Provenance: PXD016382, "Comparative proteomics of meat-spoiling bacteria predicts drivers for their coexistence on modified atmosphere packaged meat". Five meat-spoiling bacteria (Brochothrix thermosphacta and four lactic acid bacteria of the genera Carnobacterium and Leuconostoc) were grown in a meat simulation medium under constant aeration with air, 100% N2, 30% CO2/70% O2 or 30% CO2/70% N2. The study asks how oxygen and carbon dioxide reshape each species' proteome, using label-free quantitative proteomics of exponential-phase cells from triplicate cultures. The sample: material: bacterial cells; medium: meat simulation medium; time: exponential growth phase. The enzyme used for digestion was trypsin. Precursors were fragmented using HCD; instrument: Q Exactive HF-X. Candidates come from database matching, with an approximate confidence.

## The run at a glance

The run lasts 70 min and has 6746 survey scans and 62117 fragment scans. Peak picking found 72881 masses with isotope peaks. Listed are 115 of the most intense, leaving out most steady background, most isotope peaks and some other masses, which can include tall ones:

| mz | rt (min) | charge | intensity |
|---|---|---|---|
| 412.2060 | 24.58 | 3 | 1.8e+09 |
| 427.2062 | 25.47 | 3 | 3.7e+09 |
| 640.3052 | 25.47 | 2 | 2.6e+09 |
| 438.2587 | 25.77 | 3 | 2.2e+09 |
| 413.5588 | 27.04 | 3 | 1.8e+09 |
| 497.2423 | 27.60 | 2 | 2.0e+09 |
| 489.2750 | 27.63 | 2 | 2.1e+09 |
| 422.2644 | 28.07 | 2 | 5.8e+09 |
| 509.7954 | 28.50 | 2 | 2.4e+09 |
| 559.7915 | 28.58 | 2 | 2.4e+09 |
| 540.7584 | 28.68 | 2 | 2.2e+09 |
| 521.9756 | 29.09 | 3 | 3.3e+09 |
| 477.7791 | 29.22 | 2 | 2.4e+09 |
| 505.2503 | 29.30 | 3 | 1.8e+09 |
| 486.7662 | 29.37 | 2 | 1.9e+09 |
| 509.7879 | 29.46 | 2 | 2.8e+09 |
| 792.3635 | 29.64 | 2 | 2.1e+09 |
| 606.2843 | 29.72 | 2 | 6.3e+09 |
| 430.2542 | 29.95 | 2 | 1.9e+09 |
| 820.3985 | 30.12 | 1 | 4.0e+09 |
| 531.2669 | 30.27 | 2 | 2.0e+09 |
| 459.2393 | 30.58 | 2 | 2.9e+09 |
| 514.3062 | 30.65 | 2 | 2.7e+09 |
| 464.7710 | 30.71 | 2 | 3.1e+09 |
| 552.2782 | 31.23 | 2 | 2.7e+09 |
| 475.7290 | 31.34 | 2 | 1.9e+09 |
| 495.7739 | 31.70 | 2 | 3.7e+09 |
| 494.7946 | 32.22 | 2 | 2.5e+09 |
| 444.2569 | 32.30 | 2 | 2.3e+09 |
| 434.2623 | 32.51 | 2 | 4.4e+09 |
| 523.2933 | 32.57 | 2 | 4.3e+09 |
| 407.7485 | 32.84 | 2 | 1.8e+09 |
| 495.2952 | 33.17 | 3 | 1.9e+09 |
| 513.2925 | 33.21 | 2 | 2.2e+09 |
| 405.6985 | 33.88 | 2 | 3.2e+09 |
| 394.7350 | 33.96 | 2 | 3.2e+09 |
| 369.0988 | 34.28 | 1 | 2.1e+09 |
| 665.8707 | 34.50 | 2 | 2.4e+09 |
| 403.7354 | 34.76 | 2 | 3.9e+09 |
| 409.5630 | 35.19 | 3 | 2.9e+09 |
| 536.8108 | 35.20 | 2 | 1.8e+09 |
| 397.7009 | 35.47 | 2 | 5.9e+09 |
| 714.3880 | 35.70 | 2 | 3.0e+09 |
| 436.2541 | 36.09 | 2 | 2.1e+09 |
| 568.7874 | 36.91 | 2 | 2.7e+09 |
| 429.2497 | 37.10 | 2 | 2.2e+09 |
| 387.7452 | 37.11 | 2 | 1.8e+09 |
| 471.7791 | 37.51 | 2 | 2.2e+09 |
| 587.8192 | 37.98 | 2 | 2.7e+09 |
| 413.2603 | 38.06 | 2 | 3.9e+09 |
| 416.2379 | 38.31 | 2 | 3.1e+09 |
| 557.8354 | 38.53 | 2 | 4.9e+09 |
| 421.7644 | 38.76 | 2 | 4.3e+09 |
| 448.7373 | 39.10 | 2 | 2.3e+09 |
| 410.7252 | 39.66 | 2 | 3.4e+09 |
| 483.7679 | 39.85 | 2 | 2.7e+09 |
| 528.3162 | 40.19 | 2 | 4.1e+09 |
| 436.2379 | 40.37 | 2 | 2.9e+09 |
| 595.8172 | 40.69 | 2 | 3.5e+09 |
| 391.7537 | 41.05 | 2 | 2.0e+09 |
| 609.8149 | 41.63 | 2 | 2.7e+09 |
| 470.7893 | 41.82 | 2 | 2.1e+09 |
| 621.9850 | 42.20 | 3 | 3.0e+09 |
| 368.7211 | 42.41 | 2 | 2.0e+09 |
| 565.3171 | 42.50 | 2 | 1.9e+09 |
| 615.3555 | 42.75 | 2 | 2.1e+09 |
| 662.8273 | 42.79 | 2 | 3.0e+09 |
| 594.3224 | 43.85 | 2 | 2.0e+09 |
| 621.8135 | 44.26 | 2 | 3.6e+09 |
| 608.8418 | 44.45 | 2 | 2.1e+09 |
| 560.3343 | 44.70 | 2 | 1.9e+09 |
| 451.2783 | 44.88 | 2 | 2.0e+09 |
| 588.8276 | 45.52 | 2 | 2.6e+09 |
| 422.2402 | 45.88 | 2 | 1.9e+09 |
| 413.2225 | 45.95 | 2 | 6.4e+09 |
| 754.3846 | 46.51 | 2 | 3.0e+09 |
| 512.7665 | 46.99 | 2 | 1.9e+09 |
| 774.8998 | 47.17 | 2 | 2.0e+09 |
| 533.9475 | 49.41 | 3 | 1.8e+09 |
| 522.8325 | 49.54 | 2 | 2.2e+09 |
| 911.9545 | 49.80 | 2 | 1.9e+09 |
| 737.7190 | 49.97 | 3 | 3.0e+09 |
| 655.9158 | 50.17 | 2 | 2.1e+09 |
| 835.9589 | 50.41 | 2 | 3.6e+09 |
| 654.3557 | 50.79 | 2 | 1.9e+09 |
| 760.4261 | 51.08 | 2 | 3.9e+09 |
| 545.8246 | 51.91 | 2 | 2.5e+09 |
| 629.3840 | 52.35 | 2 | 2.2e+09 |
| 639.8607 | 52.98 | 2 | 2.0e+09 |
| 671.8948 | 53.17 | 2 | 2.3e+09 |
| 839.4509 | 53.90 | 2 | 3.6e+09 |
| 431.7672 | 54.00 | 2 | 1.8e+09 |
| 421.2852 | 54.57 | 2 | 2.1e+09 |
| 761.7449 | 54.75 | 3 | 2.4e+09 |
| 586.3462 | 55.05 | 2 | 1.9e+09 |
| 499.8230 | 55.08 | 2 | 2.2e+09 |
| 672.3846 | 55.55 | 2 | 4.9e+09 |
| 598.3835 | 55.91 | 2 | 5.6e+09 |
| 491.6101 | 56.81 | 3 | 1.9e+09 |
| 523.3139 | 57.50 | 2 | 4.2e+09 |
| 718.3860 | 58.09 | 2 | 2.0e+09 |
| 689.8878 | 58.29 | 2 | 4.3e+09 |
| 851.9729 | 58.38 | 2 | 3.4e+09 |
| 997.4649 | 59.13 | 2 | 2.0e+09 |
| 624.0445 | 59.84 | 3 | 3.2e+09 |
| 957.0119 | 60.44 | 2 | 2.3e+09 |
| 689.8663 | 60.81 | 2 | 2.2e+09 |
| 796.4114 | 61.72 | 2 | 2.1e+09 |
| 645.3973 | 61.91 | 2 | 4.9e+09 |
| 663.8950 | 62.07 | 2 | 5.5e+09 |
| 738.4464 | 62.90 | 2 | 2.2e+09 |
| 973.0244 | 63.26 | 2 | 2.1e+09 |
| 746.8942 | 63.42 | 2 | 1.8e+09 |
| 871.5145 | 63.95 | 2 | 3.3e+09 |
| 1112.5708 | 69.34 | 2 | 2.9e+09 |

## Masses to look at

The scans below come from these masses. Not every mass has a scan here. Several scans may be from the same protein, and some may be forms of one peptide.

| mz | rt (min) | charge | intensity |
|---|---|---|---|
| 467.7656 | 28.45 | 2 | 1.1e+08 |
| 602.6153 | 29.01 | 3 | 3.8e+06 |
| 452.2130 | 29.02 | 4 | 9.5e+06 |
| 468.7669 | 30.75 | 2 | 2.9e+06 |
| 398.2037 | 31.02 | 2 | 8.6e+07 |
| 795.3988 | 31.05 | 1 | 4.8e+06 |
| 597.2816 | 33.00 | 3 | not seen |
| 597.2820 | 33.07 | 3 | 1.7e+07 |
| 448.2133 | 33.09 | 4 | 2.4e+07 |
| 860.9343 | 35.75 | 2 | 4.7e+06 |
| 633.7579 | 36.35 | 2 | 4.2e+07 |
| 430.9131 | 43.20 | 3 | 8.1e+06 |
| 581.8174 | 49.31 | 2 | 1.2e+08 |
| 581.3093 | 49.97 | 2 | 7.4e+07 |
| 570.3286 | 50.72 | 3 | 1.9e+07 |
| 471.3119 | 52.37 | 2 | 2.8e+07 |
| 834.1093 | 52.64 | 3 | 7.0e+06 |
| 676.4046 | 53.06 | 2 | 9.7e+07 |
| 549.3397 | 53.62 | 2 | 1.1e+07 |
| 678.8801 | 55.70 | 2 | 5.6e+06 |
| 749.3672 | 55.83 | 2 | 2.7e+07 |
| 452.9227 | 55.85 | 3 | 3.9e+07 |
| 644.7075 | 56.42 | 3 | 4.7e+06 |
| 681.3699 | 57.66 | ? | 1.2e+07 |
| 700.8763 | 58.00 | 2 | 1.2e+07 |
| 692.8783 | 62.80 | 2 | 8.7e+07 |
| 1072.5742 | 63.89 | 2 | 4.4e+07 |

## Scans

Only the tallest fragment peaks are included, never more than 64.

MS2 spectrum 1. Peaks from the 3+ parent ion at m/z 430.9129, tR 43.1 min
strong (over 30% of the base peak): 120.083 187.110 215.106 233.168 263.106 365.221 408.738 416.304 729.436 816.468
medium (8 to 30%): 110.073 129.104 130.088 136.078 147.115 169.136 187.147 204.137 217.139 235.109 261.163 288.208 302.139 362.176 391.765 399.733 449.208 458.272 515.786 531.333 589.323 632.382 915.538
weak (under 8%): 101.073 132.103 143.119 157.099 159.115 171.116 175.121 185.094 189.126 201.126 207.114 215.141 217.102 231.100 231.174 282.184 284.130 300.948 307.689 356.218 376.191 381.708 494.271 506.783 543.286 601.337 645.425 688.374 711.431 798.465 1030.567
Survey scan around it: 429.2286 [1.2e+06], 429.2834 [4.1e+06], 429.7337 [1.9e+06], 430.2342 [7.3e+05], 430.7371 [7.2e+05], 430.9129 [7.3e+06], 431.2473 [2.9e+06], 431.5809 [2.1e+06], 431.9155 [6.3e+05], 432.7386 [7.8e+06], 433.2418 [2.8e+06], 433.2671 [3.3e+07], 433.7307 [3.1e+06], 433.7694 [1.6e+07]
ID: IFDVSPTDIRK
ID confidence: firm, 99%
Competing matches: n/a
Source protein: Lipid II isoglutaminyl synthase (glutamine-hydrolyzing) subunit MurT (murT, A0A5F0MXP9)
Identified fragments: imm F 120.083, y(6) 729.436, int. VS 187.110, y(7) 816.468, y(6)^2 365.221, a(2) 233.168, y(7)^2 408.738, int. FD 263.106, y(3) 416.304, int. DV 215.106, y(9)^2 515.786, y(10)^2 589.323, y(5) 632.382, int. DVS 302.139, y(1)-H2O 129.104, y(1) 147.115, y(4) 531.333, int. FDV 362.176, y(8) 915.538, b(2) 261.163, int. FD-CO 235.109, y(7)-H2O^2 399.733, y(8)^2 458.272, y(1)-NH3 130.088, int. FDVS 449.208, b(3) 376.191, y(5)-H2O^2 307.689, int. SP-CO 157.099, y(6)-H2O 711.431, y(7)-H2O 798.465, y(9) 1030.567, int. SP 185.094, y(6)-H2O^2 356.218, int. VS-CO 159.115, int. DVS-H2O 284.130, y(9)-H2O^2 506.783

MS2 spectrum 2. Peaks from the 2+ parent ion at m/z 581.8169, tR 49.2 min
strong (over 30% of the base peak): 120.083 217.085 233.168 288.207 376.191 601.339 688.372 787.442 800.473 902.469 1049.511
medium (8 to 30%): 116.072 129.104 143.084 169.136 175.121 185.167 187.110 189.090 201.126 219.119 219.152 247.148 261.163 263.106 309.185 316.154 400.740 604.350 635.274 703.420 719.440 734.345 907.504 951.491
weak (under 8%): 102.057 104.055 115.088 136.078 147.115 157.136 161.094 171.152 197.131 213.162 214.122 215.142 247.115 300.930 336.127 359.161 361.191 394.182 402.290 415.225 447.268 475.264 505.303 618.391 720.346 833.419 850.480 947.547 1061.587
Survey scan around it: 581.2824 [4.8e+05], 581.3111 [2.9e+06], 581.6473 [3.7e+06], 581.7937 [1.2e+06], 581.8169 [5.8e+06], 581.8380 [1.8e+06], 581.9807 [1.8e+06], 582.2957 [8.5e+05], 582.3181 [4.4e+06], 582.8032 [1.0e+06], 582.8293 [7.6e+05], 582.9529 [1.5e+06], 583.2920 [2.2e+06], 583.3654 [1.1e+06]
Against scan 1, this peptide measures about 128.10 Da lighter. Shared peaks include scan 1's b(2) and b(3). Moved by the same mass: scan 1's y(3) to 288.207 (y(2) here), y(6) to 601.339 (y(5) here), y(7) to 688.372 (y(6) here), y(8) to 787.442 (y(7) here), y(9) to 902.469 (y(8) here).
ID: IFDVSPTDIR
ID confidence: firm, 99%
Competing matches: n/a
Source protein: Lipid II isoglutaminyl synthase (glutamine-hydrolyzing) subunit MurT (murT, A0A5F0MXP9)
Identified fragments: imm F 120.083, y(8) 902.469, a(2) 233.168, y(6) 688.372, y(2) 288.207, b(3) 376.191, y(5) 601.339, int. TD 217.085, y(7) 787.442, b(2) 261.163, int. TD-CO 189.090, y(1) 175.121, int. FD 263.106, int. VS 187.110, b(4) 475.264, a(4) 447.268
Likely also present: AAIGMTLTGTVK [z=2] - b(2) 143.084, y(1) 147.115, y(5) 505.303, y(6) 618.391, y(7) 719.440, y(8) 850.480, y(9) 907.504

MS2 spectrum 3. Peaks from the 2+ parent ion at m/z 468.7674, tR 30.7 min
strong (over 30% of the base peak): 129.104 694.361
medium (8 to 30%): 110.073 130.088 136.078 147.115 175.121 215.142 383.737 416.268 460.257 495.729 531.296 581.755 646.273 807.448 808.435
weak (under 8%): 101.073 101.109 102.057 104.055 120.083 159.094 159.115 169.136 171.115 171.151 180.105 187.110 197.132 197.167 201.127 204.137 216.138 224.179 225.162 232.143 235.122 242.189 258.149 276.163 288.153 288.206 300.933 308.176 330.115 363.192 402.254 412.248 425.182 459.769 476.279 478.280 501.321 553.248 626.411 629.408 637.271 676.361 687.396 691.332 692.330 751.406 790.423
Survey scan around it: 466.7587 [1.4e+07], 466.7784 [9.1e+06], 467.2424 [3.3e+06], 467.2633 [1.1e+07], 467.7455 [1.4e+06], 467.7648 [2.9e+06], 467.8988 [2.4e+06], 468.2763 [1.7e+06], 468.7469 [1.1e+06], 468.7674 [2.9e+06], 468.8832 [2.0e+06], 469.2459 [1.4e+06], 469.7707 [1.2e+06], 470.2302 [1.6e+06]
ID: KGFQLSEK
ID confidence: firm, 98%
Competing matches: n/a
Source protein: Lipid II isoglutaminyl synthase (glutamine-hydrolyzing) subunit MurT (murT, A0A5F0MXP9)
Identified fragments: y(1)-H2O 129.104, y(7) 808.435, y(1) 147.115, precursor-NH3^2 460.257, y(1)-NH3 130.088, y(3) 363.192, imm F 120.083, a(1) 101.109, imm E 102.057, y(2)-H2O 258.149, y(2) 276.163, y(6) 751.406, b(7) 790.423, imm Q 101.073, y(4) 476.279

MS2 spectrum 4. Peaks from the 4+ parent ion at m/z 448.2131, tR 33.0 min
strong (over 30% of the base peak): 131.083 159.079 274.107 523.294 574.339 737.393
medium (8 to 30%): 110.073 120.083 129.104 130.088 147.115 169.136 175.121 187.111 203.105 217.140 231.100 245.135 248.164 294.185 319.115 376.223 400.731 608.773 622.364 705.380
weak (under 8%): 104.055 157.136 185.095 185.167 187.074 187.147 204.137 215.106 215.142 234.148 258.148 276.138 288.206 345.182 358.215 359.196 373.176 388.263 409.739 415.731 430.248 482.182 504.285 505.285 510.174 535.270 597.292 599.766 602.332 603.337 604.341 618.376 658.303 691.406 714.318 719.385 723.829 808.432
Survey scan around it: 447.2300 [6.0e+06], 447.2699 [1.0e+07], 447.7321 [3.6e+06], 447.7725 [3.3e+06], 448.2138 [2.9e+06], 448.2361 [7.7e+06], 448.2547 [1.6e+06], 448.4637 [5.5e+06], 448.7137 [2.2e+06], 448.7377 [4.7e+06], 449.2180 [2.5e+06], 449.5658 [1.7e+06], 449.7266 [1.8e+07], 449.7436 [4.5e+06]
ID: LTEMVHTDHESSEFK
ID confidence: good, 90%
Competing matches: n/a
Source protein: Lipid II isoglutaminyl synthase (glutamine-hydrolyzing) subunit MurT (murT, A0A5F0MXP9)
Identified fragments: y(1) 147.115, y(1)-H2O 129.104, imm F 120.083, y(2) 294.185, y(1)-NH3 130.088, y(10)^2 608.773, imm H 110.073, a(2) 187.147, y(12)^2 723.829, imm M 104.055, y(11)^2 658.303, y(10)-H2O^2 599.766, y(5) 597.292, b(2) 215.142
Likely also present: SADVFQTK [z=2] - b(2) 159.079, y(2) 248.164, b(3) 274.107, b(4) 373.176, y(3) 376.223, y(4) 523.294, y(5) 622.364, y(6) 737.393, y(7) 808.432

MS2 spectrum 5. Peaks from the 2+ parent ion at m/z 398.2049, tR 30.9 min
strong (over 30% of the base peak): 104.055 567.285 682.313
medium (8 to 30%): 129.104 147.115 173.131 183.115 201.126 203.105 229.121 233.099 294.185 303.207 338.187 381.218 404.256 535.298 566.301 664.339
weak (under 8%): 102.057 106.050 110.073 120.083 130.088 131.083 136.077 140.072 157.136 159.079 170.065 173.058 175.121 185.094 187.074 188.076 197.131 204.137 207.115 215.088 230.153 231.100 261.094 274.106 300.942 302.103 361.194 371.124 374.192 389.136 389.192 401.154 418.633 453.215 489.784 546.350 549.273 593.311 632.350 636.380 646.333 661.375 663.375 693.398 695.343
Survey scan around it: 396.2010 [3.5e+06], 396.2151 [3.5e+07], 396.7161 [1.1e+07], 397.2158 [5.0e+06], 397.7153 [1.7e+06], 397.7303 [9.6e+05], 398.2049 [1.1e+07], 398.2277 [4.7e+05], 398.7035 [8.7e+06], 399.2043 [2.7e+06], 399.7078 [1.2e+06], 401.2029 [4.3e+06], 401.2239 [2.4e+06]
ID: IDGESFK
ID confidence: firm, 99%
Competing matches: n/a
Source protein: Lipid II isoglutaminyl synthase (glutamine-hydrolyzing) subunit MurT (murT, A0A5F0MXP9)
Identified fragments: y(6) 682.313, y(5) 567.285, a(2) 201.126, y(1) 147.115, y(3) 381.218, y(1)-H2O 129.104, y(2) 294.185, b(2) 229.121, y(1)-NH3 130.088, imm F 120.083, int. DGE 302.103, int. GES 274.106, int. DGES 389.136, int. GE-CO 159.079, int. GE 187.074, y(5)-H2O 549.273, imm E 102.057, int. DG 173.058

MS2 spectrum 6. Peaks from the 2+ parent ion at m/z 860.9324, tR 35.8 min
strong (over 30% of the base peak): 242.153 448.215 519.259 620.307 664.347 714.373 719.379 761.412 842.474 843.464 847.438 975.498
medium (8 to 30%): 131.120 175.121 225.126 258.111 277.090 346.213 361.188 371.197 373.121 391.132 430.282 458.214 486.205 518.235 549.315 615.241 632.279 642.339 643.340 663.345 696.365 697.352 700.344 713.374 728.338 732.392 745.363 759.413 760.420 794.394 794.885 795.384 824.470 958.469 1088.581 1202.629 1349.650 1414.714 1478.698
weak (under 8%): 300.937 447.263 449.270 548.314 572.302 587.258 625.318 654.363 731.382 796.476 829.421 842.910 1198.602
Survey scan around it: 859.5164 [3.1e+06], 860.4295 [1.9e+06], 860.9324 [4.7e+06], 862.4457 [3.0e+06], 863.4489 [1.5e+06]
ID: IQEM(+15.99)NIQQVTASGER isolated at M+1
ID confidence: firm, 99%
Competing matches: n/a
Source protein: Lipid II isoglutaminyl synthase (glutamine-hydrolyzing) subunit MurT (murT, A0A5F0MXP9)
Identified fragments: y(9) 975.498, y(6) 620.307, b(2) 242.153, y(8) 847.438, y(7) 719.379, y(5) 519.259, y(11) 1202.629, y(1) 175.121, b(3) 371.197, y(3) 361.188, y(10) 1088.581, y(14)-H2O^2 13C 795.384, y(13) 1478.698, b(2)-NH3 225.126, y(9)-NH3 958.469, b(6) 745.363, b(5) 632.279, y(13)-CH4SO 1414.714, b(4) 518.235, int. EM(+15.99)N-H2O 373.121, y(14)-H2O^2 794.885, int. EM(+15.99)N 391.132, b(6)-NH3 728.338, int. QE 258.111, int. EM(+15.99) 277.090, y(8)-H2O 829.421

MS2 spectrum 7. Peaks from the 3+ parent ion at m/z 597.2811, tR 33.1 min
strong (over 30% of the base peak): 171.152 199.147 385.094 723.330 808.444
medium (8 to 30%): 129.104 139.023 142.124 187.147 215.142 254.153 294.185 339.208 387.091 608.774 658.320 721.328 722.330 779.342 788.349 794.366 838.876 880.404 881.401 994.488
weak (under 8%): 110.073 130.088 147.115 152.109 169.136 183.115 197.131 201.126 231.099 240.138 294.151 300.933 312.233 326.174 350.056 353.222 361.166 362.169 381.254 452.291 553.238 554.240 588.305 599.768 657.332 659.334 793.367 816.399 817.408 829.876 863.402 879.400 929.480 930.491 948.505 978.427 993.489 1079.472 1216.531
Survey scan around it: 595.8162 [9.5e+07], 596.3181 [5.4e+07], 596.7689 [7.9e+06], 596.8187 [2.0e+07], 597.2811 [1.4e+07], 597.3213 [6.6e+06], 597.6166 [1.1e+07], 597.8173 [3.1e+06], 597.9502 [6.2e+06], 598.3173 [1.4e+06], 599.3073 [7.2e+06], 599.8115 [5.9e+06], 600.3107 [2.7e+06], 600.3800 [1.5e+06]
The same neutral mass as scan 4, at another charge and at about the same time. The peaks in common include scan 4's b(2), y(1), y(2) and y(10)^2.
ID: LTEMVHTDHESSEFK
ID confidence: firm, 99%
Competing matches: n/a
Source protein: Lipid II isoglutaminyl synthase (glutamine-hydrolyzing) subunit MurT (murT, A0A5F0MXP9)
Identified fragments: a(2) 187.147, y(14)^2 838.876, y(13)^2 788.349, y(2) 294.185, y(10)^2 608.774, b(2) 215.142, y(13)-H2O^2 779.342, y(1)-H2O 129.104, y(1) 147.115, y(9) 1079.472, b(2)-H2O 197.131, imm H 110.073, y(10)-H2O^2 599.768, y(7) 863.402, y(10) 1216.531, y(14)-H2O^2 829.876, y(1)-NH3 130.088, b(3)-H2O 326.174, y(8) 978.427
Likely also present: VVISAPASGDM(+15.99)K [z=2] - b(2) 199.147, y(2) 294.151, b(3) 312.233, y(5) 553.238, y(7) 721.328, y(9) 879.400

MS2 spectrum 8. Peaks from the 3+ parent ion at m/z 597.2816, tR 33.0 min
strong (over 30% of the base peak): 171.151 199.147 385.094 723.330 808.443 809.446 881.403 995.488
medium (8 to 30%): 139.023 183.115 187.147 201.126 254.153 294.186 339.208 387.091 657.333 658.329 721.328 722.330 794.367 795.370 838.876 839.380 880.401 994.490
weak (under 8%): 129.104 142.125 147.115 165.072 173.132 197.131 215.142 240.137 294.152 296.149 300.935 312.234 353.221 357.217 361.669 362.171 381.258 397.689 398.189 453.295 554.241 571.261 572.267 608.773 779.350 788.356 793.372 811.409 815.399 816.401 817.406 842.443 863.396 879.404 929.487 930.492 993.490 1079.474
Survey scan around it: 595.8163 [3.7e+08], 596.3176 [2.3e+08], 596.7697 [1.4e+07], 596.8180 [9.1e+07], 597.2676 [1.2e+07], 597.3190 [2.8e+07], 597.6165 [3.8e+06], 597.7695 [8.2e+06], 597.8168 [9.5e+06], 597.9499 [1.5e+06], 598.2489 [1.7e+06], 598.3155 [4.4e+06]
The same neutral mass as scan 4, in a different charge state and at about the same time. Shared peaks include scan 4's b(2), y(1), y(2) and y(10)^2.
ID: LTEMVHTDHESSEFK
ID confidence: good, 90%
Competing matches: n/a
Source protein: Lipid II isoglutaminyl synthase (glutamine-hydrolyzing) subunit MurT (murT, A0A5F0MXP9)
Identified fragments: a(2) 187.147, y(14)^2 13C 839.380, y(14)^2 838.876, y(2) 294.186, y(13)^2 788.356, y(1)-H2O 129.104, b(2) 215.142, y(10)^2 608.773, y(1) 147.115, y(13)-H2O^2 779.350, y(7) 863.396, b(2)-H2O 197.131, y(9) 1079.474

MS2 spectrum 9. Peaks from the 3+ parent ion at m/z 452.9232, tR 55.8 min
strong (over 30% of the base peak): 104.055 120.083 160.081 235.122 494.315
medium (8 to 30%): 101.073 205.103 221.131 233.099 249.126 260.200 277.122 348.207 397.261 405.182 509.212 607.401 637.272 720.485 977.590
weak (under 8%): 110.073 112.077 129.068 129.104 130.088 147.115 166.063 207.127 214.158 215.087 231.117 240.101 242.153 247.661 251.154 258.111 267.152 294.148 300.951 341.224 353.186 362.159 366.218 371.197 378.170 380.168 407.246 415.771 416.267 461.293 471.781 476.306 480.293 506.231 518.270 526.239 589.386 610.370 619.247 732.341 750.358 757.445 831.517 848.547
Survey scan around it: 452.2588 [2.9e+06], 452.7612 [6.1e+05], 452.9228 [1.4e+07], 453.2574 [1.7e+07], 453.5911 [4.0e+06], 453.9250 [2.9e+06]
ID: MTFEQILPHLK
ID confidence: firm, 99%
Competing matches: n/a
Source protein: DUF2829 domain-containing protein (CKN69_03220, A0A2R7ZQX8)
Identified fragments: y(4) 494.315, int. PH 235.122, imm F 120.083, imm M 104.055, int. TF-CO 221.131, int. TF 249.126, y(5) 607.401, a(2) 205.103, y(3) 397.261, int. FEQ 405.182, int. FE 277.122, b(5) 637.272, b(2) 233.099, y(6) 720.485, int. LPH 348.207, y(2) 260.200, y(8) 977.590, imm Q 101.073, b(4) 509.212, y(7)-NH3 831.517, b(3)-H2O 362.159, int. HL 251.154, y(7) 848.547, int. EQ 258.111, y(1) 147.115, y(7)-NH3^2 416.267, int. EQ-H2O 240.101, y(4)^2 247.661, int. TFEQ 506.231, y(4)-H2O 476.306, int. EQI-H2O 353.186, int. TFE 378.170, b(2)-H2O 215.087, b(6) 750.358, int. QI 242.153, int. PH-CO 207.127, y(1)-NH3 130.088, imm H 110.073, y(1)-H2O 129.104, int. ILPH 461.293, int. FEQI 518.270, b(6)-H2O 732.341, y(8)-H2O^2 480.293, b(3) 380.168, int. TF-H2O 231.117, int. QI-CO 214.158, int. EQI 371.197

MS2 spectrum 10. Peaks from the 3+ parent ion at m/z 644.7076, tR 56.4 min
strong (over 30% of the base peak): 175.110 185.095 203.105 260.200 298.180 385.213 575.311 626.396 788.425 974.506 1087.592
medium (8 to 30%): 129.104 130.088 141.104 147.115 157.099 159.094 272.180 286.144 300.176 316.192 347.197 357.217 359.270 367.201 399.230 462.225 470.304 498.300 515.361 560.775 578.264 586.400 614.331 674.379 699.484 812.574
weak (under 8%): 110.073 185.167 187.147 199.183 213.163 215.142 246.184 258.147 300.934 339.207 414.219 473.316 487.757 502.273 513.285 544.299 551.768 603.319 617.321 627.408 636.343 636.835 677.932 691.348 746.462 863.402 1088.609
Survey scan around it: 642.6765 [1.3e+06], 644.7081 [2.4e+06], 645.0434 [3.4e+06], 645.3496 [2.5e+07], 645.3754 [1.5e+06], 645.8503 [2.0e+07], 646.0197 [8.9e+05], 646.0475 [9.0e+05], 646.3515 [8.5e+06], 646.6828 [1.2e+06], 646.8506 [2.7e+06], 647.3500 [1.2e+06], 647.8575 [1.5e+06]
ID: (-17.03)-QESIHIGDKEIIINLVK
ID confidence: firm, 99%
Competing matches: n/a
Source protein: Lipid II isoglutaminyl synthase (glutamine-hydrolyzing) subunit MurT (murT, A0A5F0MXP9)
Identified fragments: y(1)-NH3 130.088, y(1) 147.115, y(1)-H2O 129.104, y(3) 359.270, y(6) 699.484, b(10)^2 560.775, y(5) 586.400, b(5) 578.264, y(7) 812.574, b(8) 863.402, b(10)-H2O^2 551.768, imm H 110.073, y(13)^2 746.462, y(4) 473.316, b(11)^2 617.321, y(2) 246.184, b(6) 691.348, y(12)^2 677.932
Likely also present: TTLWNVLDAEK [z=2] - b(2) 203.105, b(3) 316.192, y(3) 347.197, y(4) 462.225, b(4) 502.273, y(5) 575.311, y(6) 674.379, y(7) 788.425, y(8) 974.506, y(9) 1087.592

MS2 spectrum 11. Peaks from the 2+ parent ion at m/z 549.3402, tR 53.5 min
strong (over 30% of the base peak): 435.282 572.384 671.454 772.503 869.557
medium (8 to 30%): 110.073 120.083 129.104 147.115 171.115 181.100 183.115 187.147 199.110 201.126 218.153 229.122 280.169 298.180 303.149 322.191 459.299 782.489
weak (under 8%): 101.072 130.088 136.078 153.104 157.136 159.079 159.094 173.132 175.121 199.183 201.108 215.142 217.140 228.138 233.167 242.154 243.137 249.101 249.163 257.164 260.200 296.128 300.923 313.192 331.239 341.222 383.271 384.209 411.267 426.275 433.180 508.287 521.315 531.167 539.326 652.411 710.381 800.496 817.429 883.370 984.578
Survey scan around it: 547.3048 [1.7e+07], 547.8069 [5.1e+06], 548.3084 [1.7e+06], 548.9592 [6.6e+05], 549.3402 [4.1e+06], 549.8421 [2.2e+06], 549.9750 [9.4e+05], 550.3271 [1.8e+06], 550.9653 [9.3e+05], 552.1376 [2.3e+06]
ID: LDPTVLGALAK
ID confidence: firm, 99%
Competing matches: n/a
Source protein: Lipid II isoglutaminyl synthase (glutamine-hydrolyzing) subunit MurT (murT, A0A5F0MXP9)
Identified fragments: y(9)^2 435.282, y(7) 671.454, y(8) 772.503, y(6) 572.384, y(9) 869.557, int. PT 199.110, y(5) 459.299, a(2) 201.126, b(2) 229.122, int. LG 171.115, y(1) 147.115, y(1)-H2O 129.104, int. PT-H2O 181.100, a(3) 298.180, y(2) 218.153, y(1)-NH3 130.088, int. PTVLGA 539.326, y(9)-H2O^2 426.275, y(10) 984.578, y(3) 331.239, int. PTVL 411.267, int. LGA 242.154, int. GALA 313.192, int. VLGA 341.222, b(5)-H2O 508.287

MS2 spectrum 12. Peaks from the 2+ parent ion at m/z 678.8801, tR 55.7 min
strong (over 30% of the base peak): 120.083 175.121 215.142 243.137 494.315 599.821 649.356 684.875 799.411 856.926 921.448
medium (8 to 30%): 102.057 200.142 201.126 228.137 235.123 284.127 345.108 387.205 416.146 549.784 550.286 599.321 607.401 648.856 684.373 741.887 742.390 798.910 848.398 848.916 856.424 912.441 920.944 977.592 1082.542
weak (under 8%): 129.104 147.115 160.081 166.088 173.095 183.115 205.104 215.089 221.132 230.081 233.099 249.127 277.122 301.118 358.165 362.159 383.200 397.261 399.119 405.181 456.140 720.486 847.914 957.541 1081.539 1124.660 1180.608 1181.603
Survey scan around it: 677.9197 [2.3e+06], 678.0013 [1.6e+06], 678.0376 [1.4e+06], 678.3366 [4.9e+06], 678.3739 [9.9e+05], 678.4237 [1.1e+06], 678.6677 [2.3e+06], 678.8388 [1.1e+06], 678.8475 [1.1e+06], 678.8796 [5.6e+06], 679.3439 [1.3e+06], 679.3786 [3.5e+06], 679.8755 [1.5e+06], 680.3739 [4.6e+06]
The same neutral mass as scan 9, in a different charge state and at about the same time. The peaks in common include that scan's b(2), y(1), y(3), y(4), y(5), y(6) and y(8).
ID: MTFEQILPHLK
ID confidence: good, 90%
Competing matches: n/a
Source protein: DUF2829 domain-containing protein (CKN69_03220, A0A2R7ZQX8)
Identified fragments: y(4) 494.315, imm F 120.083, imm E 102.057, y(5) 607.401, y(8) 977.592, y(6) 720.486, a(2) 205.104, y(9) 1124.660, y(1) 147.115, b(2) 233.099, b(3)-H2O 362.159, b(2)-H2O 215.089, y(1)-H2O 129.104, y(3) 397.261

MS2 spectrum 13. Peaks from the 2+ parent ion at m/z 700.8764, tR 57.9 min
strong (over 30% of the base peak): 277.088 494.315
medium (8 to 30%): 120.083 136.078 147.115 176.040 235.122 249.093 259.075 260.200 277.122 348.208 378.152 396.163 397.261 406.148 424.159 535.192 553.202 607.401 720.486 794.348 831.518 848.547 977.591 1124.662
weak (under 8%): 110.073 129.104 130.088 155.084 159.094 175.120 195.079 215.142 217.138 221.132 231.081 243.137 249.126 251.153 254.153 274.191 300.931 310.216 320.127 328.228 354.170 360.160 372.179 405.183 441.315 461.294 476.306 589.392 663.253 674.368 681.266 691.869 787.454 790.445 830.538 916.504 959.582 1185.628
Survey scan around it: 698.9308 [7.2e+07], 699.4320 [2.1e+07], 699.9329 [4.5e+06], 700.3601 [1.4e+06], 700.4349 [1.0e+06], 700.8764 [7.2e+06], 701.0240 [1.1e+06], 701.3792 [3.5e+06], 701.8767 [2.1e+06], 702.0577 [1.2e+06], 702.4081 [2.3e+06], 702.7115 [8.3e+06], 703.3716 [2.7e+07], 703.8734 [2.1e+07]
Relative to scan 9, this peptide measures about 43.99 Da heavier. Shared peaks include that scan's y(1), y(2), y(3), y(4), y(5), y(6), y(7) and y(8). Shifted by that mass: scan 9's b(2) to 277.088, b(3) to 424.159, b(4) to 553.202, b(5) to 681.266, b(6) to 794.348.
ID: (+27.99)-M(+15.99)TFEQILPHLK
ID confidence: good, 90%
Competing matches: n/a
Source protein: DUF2829 domain-containing protein (CKN69_03220, A0A2R7ZQX8)
Identified fragments: y(4) 494.315, b(2) 277.088, y(8) 977.591, y(5) 607.401, b(3) 424.159, int. PH 235.122, b(3)-H2O 406.148, b(2)-H2O 259.075, imm F 120.083, y(6) 720.486, y(7) 848.547, b(4) 553.202, y(3) 397.261, y(1) 147.115, y(2) 260.200, b(6) 794.348, y(7)-NH3 831.518, b(4)-H2O 535.192, int. FE 277.122, a(3) 396.163, b(1) 176.040, y(9) 1124.662, int. LPH 348.208, a(2) 249.093, b(5) 681.266, int. HL 251.153, b(5)-H2O 663.253, y(1)-H2O 129.104, int. FEQ 405.183, y(1)-NH3 130.088, y(8)-H2O 959.582, int. TF-CO 221.132, int. TF 249.126, y(4)-H2O 476.306, imm H 110.073, int. ILPH 461.294, precursor-H2O^2 691.869, b(3)-CH4SO 360.160

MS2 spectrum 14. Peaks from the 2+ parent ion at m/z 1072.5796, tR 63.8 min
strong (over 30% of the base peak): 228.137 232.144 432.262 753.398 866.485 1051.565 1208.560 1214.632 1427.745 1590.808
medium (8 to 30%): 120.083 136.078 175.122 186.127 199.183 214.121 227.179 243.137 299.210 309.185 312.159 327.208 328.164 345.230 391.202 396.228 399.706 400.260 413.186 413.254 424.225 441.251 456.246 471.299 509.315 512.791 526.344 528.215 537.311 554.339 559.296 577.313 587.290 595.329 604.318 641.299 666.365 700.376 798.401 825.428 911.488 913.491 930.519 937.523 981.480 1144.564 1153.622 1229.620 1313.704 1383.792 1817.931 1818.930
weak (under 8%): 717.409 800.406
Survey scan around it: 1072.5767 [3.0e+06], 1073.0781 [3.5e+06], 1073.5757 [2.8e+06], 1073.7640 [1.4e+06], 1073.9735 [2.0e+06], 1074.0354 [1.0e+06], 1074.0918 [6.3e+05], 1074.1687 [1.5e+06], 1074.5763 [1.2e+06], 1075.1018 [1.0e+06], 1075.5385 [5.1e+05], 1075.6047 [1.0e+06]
ID: INVGGLYNVYNALSAYSIGR
ID confidence: firm, 99%
Competing matches: n/a
Source protein: Lipid II isoglutaminyl synthase (glutamine-hydrolyzing) subunit MurT (murT, A0A5F0MXP9)
Identified fragments: y(11) 1214.632, b(2) 228.137, y(7) 753.398, y(13) 1427.745, y(10) 1051.565, y(14) 1590.808, y(4) 432.262, y(2) 232.144, y(8) 866.485, y(12) 1313.704, y(9) 937.523, b(5)-NH3 424.225, y(5) 595.329, b(5) 441.251, y(6) 666.365, y(5)-H2O 577.313, b(3) 327.208, int. NV 214.121, a(5) 413.254, y(17) 13C 1818.930, b(6)-NH3 537.311, b(6) 554.339, b(9)-NH3 913.491, b(7)-NH3 700.376, a(6) 526.344, y(17) 1817.931, y(3) 345.230, b(9) 930.519, int. NVGG 328.164, y(1) 175.122, int. LYN 391.202, int. NV-CO 186.127, a(3) 299.210, imm Y 136.078, b(7) 717.409

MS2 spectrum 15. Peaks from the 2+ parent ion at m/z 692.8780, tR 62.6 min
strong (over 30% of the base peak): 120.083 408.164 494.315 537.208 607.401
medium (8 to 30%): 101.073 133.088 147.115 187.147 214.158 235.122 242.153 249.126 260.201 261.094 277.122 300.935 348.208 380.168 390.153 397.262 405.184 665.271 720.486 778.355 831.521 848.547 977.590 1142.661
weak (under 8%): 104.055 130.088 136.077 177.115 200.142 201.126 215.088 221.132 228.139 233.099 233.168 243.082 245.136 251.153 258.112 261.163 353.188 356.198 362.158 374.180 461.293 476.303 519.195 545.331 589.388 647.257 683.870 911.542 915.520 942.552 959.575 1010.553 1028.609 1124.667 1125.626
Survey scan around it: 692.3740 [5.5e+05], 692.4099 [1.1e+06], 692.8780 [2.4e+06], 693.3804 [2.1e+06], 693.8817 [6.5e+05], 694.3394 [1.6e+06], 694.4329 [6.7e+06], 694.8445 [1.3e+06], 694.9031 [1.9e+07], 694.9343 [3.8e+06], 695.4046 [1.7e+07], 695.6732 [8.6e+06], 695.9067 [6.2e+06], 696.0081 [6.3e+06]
Against scan 13, this peptide measures about 16.00 Da lighter. Recurring here: scan 13's y(2), y(3), y(4), y(5), y(6), y(7), y(8) and y(9). Shifted by that mass: that scan's b(2) to 261.094, b(3) to 408.164, b(4) to 537.208, b(5) to 665.271, b(6) to 778.355.
ID: (+27.99)-MTFEQILPHLK
ID confidence: good, 90%
Competing matches: n/a
Source protein: DUF2829 domain-containing protein (CKN69_03220, A0A2R7ZQX8)
Identified fragments: y(4) 494.315, imm F 120.083, b(4) 537.208, y(5) 607.401, b(3) 408.164, int. QI-CO 214.158, b(3)-H2O 390.153, y(8) 977.590, int. PH 235.122, y(7) 848.547, int. FE 277.122, b(2) 261.094, y(6) 720.486, y(7)-NH3 831.521, y(3) 397.262, y(1) 147.115, b(5) 665.271, y(2) 260.201, int. LPH 348.208, b(6) 778.355, imm Q 101.073, a(3) 380.168, int. TF 249.126, int. FEQ 405.184, int. QI 242.153, b(2)-H2O 243.082, b(4)-H2O 519.195, y(9) 1124.667, b(5)-H2O 647.257, int. HL 251.153, y(8)-H2O 959.575, y(1)-NH3 130.088, a(2) 233.099, int. TF-CO 221.132, int. ILPH 461.293, int. EQ 258.112, precursor-H2O^2 683.870, imm M 104.055, y(4)-H2O 476.303

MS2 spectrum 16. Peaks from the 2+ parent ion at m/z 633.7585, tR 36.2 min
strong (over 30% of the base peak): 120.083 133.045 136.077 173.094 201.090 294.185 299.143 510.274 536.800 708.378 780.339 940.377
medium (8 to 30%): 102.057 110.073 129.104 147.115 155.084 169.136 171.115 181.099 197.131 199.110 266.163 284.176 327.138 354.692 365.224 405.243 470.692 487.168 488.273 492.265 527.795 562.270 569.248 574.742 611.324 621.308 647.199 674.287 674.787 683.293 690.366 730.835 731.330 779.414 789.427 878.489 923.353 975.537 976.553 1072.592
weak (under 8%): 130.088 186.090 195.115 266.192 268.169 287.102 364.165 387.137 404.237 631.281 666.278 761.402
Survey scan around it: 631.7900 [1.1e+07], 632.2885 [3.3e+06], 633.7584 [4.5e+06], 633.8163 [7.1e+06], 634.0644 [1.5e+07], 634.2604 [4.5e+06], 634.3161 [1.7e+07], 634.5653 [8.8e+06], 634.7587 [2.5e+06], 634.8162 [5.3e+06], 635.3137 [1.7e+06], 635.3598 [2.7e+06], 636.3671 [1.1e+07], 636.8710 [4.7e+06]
ID: YYC(+57.02)PNC(+57.02)DFK
ID confidence: firm, 99%
Competing matches: n/a
Source protein: Lipid II isoglutaminyl synthase (glutamine-hydrolyzing) subunit MurT (murT, A0A5F0MXP9)
Identified fragments: imm Y 136.077, a(2) 299.143, y(6) 780.339, imm F 120.083, y(7) 940.377, y(2) 294.185, imm C(cam) 133.045, b(3) 487.168, b(2) 327.138, y(1)-H2O 129.104, y(1) 147.115, y(7)^2 470.692, y(5) 683.293, y(7)-NH3 923.353, y(4) 569.248, y(1)-NH3 130.088

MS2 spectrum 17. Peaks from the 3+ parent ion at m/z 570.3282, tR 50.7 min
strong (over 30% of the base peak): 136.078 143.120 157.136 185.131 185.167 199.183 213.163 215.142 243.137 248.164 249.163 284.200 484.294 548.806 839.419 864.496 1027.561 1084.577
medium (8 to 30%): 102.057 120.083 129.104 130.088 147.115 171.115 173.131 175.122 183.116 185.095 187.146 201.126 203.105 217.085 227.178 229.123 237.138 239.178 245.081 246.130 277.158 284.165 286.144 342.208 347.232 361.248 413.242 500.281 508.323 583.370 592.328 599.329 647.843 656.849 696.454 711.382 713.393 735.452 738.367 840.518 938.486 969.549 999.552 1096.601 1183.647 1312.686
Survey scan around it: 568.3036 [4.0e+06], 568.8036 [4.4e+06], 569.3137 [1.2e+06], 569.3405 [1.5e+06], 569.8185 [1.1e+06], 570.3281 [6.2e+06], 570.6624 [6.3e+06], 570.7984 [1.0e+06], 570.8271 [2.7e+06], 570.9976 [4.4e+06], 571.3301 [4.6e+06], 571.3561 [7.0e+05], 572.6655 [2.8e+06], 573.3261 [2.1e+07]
ID: IAVLEVDEGSLVHVTK
ID confidence: firm, 99%
Competing matches: n/a
Source protein: Lipid II isoglutaminyl synthase (glutamine-hydrolyzing) subunit MurT (murT, A0A5F0MXP9)
Identified fragments: b(2) 185.131, a(2) 157.136, b(3) 284.200, y(10) 1084.577, y(4) 484.294, y(2) 248.164, y(1) 147.115, int. VLE 342.208, y(1)-H2O 129.104, y(13)^2 713.393, y(11) 1183.647, y(1)-NH3 130.088, y(12)-H2O^2 647.843, y(12)^2 656.849, y(9) 969.549, y(11)^2 592.328, b(5)-H2O 508.323, y(12) 1312.686, y(3) 347.232, int. AVLE 413.242, imm E 102.057, y(6) 696.454
Likely also present: IYENIFITK [z=2] - b(2) 277.158, y(3) 361.248, y(6) 735.452, y(7) 864.496, y(8) 1027.561

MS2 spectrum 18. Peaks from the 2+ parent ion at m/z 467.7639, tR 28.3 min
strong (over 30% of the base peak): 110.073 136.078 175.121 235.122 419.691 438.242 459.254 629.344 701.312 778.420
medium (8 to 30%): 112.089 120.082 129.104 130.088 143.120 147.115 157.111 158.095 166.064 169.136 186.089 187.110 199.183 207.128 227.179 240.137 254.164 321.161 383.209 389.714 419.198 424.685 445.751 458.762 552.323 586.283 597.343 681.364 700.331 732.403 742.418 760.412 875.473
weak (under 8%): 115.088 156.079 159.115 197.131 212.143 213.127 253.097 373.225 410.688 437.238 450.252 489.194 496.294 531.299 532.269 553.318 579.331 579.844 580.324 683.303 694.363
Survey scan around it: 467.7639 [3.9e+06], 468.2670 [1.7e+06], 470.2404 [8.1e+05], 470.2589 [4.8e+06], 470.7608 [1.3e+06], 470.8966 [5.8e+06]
ID: RPELTYR
ID confidence: firm, 99%
Competing matches: n/a
Source protein: Lipid II isoglutaminyl synthase (glutamine-hydrolyzing) subunit MurT (murT, A0A5F0MXP9)
Identified fragments: precursor-NH3^2 459.254, y(1) 175.121, y(6) 778.420, imm Y 136.078, precursor-H2O^2 458.762, y(1)-H2O 157.111, b(5) 597.343, y(1)-NH3 158.095, b(6) 760.412, y(4) 552.323, imm R-NH3 112.089, y(6)^2 389.714, y(2)-NH3 321.161, b(4)-NH3^2 240.137, b(3) 383.209, y(5) 681.364, b(2) 254.164, b(5)-H2O 579.331, b(4) 496.294

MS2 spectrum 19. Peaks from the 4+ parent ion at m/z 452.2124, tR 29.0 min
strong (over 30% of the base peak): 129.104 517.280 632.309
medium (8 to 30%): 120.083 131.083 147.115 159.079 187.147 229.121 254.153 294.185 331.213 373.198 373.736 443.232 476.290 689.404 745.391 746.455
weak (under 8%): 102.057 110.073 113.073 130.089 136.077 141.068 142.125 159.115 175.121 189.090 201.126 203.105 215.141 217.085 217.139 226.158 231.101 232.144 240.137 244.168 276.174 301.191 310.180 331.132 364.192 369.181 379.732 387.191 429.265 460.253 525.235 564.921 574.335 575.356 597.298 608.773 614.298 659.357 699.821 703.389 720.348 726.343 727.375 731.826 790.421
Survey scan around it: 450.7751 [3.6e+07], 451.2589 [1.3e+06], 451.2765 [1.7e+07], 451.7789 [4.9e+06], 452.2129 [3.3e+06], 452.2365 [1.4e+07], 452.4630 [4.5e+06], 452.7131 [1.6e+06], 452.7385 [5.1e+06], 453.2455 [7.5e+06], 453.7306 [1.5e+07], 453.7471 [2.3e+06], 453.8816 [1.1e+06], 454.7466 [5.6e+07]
Against scan 4, this peptide measures about 16.00 Da heavier. Shared peaks include scan 4's b(2), y(1), y(2), y(5) and y(10)^2. Shifted by that mass, divided by the ion's charge: that scan's y(12)^2 to 731.826.
ID: LTEM(+15.99)VHTDHESSEFK
ID confidence: good, 90%
Competing matches: n/a
Source protein: Lipid II isoglutaminyl synthase (glutamine-hydrolyzing) subunit MurT (murT, A0A5F0MXP9)
Identified fragments: y(1)-H2O 129.104, y(2) 294.185, imm F 120.083, y(1) 147.115, a(2) 187.147, imm H 110.073, y(1)-NH3 130.089, y(10)^2 608.773, y(5) 597.298, b(2) 215.141, y(12)^2 731.826, y(14)^3 564.921, y(2)-H2O 276.174, imm E 102.057, y(6) 726.343
Likely also present: GTIDGEVGR [z=2] - b(2) 159.079, y(1) 175.121, y(2) 232.144, y(3) 331.213, b(4) 387.191, y(5) 517.280, y(6) 632.309, y(7) 745.391

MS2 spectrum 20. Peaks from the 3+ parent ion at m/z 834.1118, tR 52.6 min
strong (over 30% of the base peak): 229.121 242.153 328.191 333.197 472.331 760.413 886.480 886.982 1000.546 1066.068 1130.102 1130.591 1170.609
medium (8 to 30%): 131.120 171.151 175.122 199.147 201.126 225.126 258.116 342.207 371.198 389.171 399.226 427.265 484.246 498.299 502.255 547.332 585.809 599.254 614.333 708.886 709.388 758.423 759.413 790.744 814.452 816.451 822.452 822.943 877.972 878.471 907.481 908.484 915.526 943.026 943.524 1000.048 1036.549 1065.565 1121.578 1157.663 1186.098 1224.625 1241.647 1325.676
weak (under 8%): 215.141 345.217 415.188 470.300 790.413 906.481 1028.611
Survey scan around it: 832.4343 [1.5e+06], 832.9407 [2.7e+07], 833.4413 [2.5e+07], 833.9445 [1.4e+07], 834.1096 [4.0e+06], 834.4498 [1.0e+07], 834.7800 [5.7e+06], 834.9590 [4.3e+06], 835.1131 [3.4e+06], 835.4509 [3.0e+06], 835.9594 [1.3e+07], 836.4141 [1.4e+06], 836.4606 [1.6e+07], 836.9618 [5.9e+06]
ID: IQEMNIQQVTASGERVEDIAIR
ID confidence: good, 90%
Competing matches: n/a
Source protein: Lipid II isoglutaminyl synthase (glutamine-hydrolyzing) subunit MurT (murT, A0A5F0MXP9)
Identified fragments: b(2) 242.153, y(16)^2 13C 886.982, y(18)^2 13C 1000.546, y(16)^2 886.480, y(19)^2 13C 1066.068, y(4) 472.331, y(11)-NH3^2 614.333, b(3) 371.198, y(18)^2 1000.048, y(17)^2 13C 943.524, y(19)^2 1065.565, y(15)^2 822.452, b(2)-NH3 225.126, y(1) 175.122, y(17)^2 943.026, b(12)-H2O 1325.676, y(13)^2 13C 709.388, y(14)^2 758.423, y(20)-NH3^2 1121.578, y(13)^2 708.886, y(16)-NH3^2 13C 878.471, b(5)-NH3 599.254, y(16)-NH3^2 877.972
Likely also present: VVEVAPC(+57.02)VSIPDNLR [z=2] - b(2) 199.147, b(3) 328.191, b(4) 427.265, b(5) 498.299, y(7) 814.452, y(10) 1170.609, y(11) 1241.647

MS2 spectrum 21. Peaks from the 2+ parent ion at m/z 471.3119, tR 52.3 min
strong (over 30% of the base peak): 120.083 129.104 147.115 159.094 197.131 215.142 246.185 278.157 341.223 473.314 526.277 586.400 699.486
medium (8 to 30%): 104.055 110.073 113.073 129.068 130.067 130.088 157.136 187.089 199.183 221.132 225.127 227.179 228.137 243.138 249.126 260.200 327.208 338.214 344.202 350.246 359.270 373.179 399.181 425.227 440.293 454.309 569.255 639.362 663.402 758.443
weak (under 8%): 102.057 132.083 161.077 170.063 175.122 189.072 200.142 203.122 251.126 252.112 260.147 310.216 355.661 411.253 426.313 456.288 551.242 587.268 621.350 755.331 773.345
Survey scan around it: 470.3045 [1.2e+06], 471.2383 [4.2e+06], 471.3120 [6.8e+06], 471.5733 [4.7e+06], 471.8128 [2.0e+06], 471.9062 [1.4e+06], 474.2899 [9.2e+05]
Against scan 10, this peptide measures about 990.49 Da lighter. Recurring here: that scan's y(1), y(2), y(3), y(4), y(5) and y(6).
ID: EIIINLVK
ID confidence: firm, 99%
Competing matches: n/a
Source protein: Lipid II isoglutaminyl synthase (glutamine-hydrolyzing) subunit MurT (murT, A0A5F0MXP9)
Identified fragments: a(2) 215.142, y(5) 586.400, y(6) 699.486, y(4) 473.314, y(1) 147.115, int. IIN 341.223, y(1)-H2O 129.104, y(2) 246.185, y(1)-NH3 130.088, b(2) 243.138, int. IIIN 454.309, y(3) 359.270, b(2)-H2O 225.127, b(3)-H2O 338.214, int. NLV 327.208, int. INLV 440.293, y(6)^2 350.246, y(4)-NH3 456.288, a(1) 102.057
Likely also present: FNHSTWLTFMK [z=3] - y(2) 278.157, b(3) 399.181, y(3) 425.227, y(4) 526.277, b(5) 587.268, y(5) 639.362, b(6) 773.345

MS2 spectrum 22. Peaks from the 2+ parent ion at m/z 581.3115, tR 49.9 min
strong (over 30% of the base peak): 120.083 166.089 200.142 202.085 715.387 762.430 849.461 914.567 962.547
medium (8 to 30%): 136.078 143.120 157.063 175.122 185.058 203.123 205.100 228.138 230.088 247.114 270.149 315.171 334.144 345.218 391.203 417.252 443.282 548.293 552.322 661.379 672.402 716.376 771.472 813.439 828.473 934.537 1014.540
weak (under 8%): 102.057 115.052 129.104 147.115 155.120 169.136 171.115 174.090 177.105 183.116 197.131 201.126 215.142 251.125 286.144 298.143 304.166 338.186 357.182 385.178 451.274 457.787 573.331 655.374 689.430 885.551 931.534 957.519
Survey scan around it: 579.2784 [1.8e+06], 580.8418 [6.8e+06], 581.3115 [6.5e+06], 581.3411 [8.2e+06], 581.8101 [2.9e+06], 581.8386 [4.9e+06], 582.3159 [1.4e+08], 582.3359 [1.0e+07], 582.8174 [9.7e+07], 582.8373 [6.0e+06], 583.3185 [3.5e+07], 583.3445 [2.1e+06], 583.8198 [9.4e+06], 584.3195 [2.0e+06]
ID: FGEIYTIYR
ID confidence: firm, 99%
Competing matches: n/a
Source protein: Lipid II isoglutaminyl synthase (glutamine-hydrolyzing) subunit MurT (murT, A0A5F0MXP9)
Identified fragments: imm F 120.083, y(5) 715.387, b(3) 334.144, b(2) 205.100, y(6) 828.473, y(4) 552.322, y(1) 175.122, y(8) 1014.540, imm Y 136.078, y(7) 957.519, a(2) 177.105, imm E 102.057, y(3) 451.274, y(2) 338.186
Likely also present: NLYVVIDPTK [z=2] - y(1) 147.115, b(2) 228.138, y(3) 345.218, b(3) 391.203, y(5) 573.331, y(6) 672.402, y(7) 771.472, y(8) 934.537

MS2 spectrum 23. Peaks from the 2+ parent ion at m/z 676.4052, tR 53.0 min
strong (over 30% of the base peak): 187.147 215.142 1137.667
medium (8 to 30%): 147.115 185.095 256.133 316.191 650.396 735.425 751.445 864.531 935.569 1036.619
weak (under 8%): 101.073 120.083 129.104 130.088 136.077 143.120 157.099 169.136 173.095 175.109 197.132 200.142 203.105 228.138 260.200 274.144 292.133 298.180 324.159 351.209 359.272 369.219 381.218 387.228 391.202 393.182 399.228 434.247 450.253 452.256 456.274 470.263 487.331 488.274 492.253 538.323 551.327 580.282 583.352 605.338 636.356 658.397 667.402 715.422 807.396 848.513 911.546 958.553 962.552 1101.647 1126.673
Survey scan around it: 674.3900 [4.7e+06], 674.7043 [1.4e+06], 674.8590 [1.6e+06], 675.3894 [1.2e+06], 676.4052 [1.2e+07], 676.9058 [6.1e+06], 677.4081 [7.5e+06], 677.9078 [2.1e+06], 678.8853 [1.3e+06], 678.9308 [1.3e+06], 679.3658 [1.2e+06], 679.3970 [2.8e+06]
ID: TLTTALTYQVLK
ID confidence: firm, 99%
Competing matches: n/a
Source protein: Lipid II isoglutaminyl synthase (glutamine-hydrolyzing) subunit MurT (murT, A0A5F0MXP9)
Identified fragments: a(2) 187.147, b(2) 215.142, y(10) 1137.667, y(7) 864.531, y(6) 751.445, y(8) 935.569, y(9) 1036.619, y(5) 650.396, y(1) 147.115, int. TT-H2O 185.095, int. TTA-H2O 256.133, b(3) 316.191, y(2) 260.200, y(1)-H2O 129.104, b(5)-H2O 470.263, y(1)-NH3 130.088, b(3)-H2O 298.180, int. TT 203.105, y(3) 359.272, y(4) 487.331, imm Q 101.073, b(4)-H2O 399.228, int. TT-CO 175.109, imm Y 136.077, int. TYQV 492.253, int. QV 228.138, int. YQ 292.133, int. TTA 274.144, int. TYQ 393.182, precursor-H2O^2 667.402, b(5) 488.274, int. TA 173.095, int. LTTA 387.228, int. QV-CO 200.142, int. YQV 391.202, b(2)-H2O 197.132, b(6)-H2O 583.352

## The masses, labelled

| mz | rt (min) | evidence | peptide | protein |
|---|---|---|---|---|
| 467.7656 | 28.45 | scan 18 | RPELTYR | murT |
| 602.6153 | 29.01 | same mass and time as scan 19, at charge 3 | LTEM(+15.99)VHTDHESSEFK | murT |
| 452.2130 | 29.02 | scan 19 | LTEM(+15.99)VHTDHESSEFK | murT |
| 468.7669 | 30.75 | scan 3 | KGFQLSEK | murT |
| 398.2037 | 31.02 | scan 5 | IDGESFK | murT |
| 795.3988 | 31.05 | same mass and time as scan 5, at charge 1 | IDGESFK | murT |
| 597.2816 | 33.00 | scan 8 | LTEMVHTDHESSEFK | murT |
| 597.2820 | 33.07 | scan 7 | LTEMVHTDHESSEFK | murT |
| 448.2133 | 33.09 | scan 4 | LTEMVHTDHESSEFK | murT |
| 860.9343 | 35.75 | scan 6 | IQEM(+15.99)NIQQVTASGER isolated at M+1 | murT |
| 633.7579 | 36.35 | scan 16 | YYC(+57.02)PNC(+57.02)DFK | murT |
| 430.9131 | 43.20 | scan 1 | IFDVSPTDIRK | murT |
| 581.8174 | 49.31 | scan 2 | IFDVSPTDIR | murT |
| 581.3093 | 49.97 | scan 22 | FGEIYTIYR | murT |
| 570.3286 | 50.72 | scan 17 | IAVLEVDEGSLVHVTK | murT |
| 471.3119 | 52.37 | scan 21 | EIIINLVK | murT |
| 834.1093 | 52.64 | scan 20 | IQEMNIQQVTASGERVEDIAIR | murT |
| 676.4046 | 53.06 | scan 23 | TLTTALTYQVLK | murT |
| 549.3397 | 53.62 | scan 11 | LDPTVLGALAK | murT |
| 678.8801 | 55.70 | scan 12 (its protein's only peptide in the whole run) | MTFEQILPHLK | DUF2829 domain-containing protein (A0A2R7ZQX8) (rests on one peptide) |
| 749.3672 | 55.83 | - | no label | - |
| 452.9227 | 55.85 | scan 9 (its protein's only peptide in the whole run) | MTFEQILPHLK | DUF2829 domain-containing protein (A0A2R7ZQX8) (rests on one peptide) |
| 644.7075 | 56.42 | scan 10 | (-17.03)-QESIHIGDKEIIINLVK | murT |
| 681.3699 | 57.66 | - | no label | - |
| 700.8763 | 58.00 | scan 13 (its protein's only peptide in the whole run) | (+27.99)-M(+15.99)TFEQILPHLK | DUF2829 domain-containing protein (A0A2R7ZQX8) (rests on one peptide) |
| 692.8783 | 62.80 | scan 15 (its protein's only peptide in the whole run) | (+27.99)-MTFEQILPHLK | DUF2829 domain-containing protein (A0A2R7ZQX8) (rests on one peptide) |
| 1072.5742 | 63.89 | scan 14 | INVGGLYNVYNALSAYSIGR | murT |

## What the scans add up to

- Scans 1, 2, 3, 4, 5, 6, 7, 8, 10, 11, 14, 16, 17, 18, 19, 20, 21, 22 and 23: 16 peptides of Lipid II isoglutaminyl synthase (glutamine-hydrolyzing) subunit MurT (murT, A0A5F0MXP9). These scans cover residues 37-47, 61-72, 109-124, 144-152, 228-303, 308-324 and 370-391 of its 449 residues.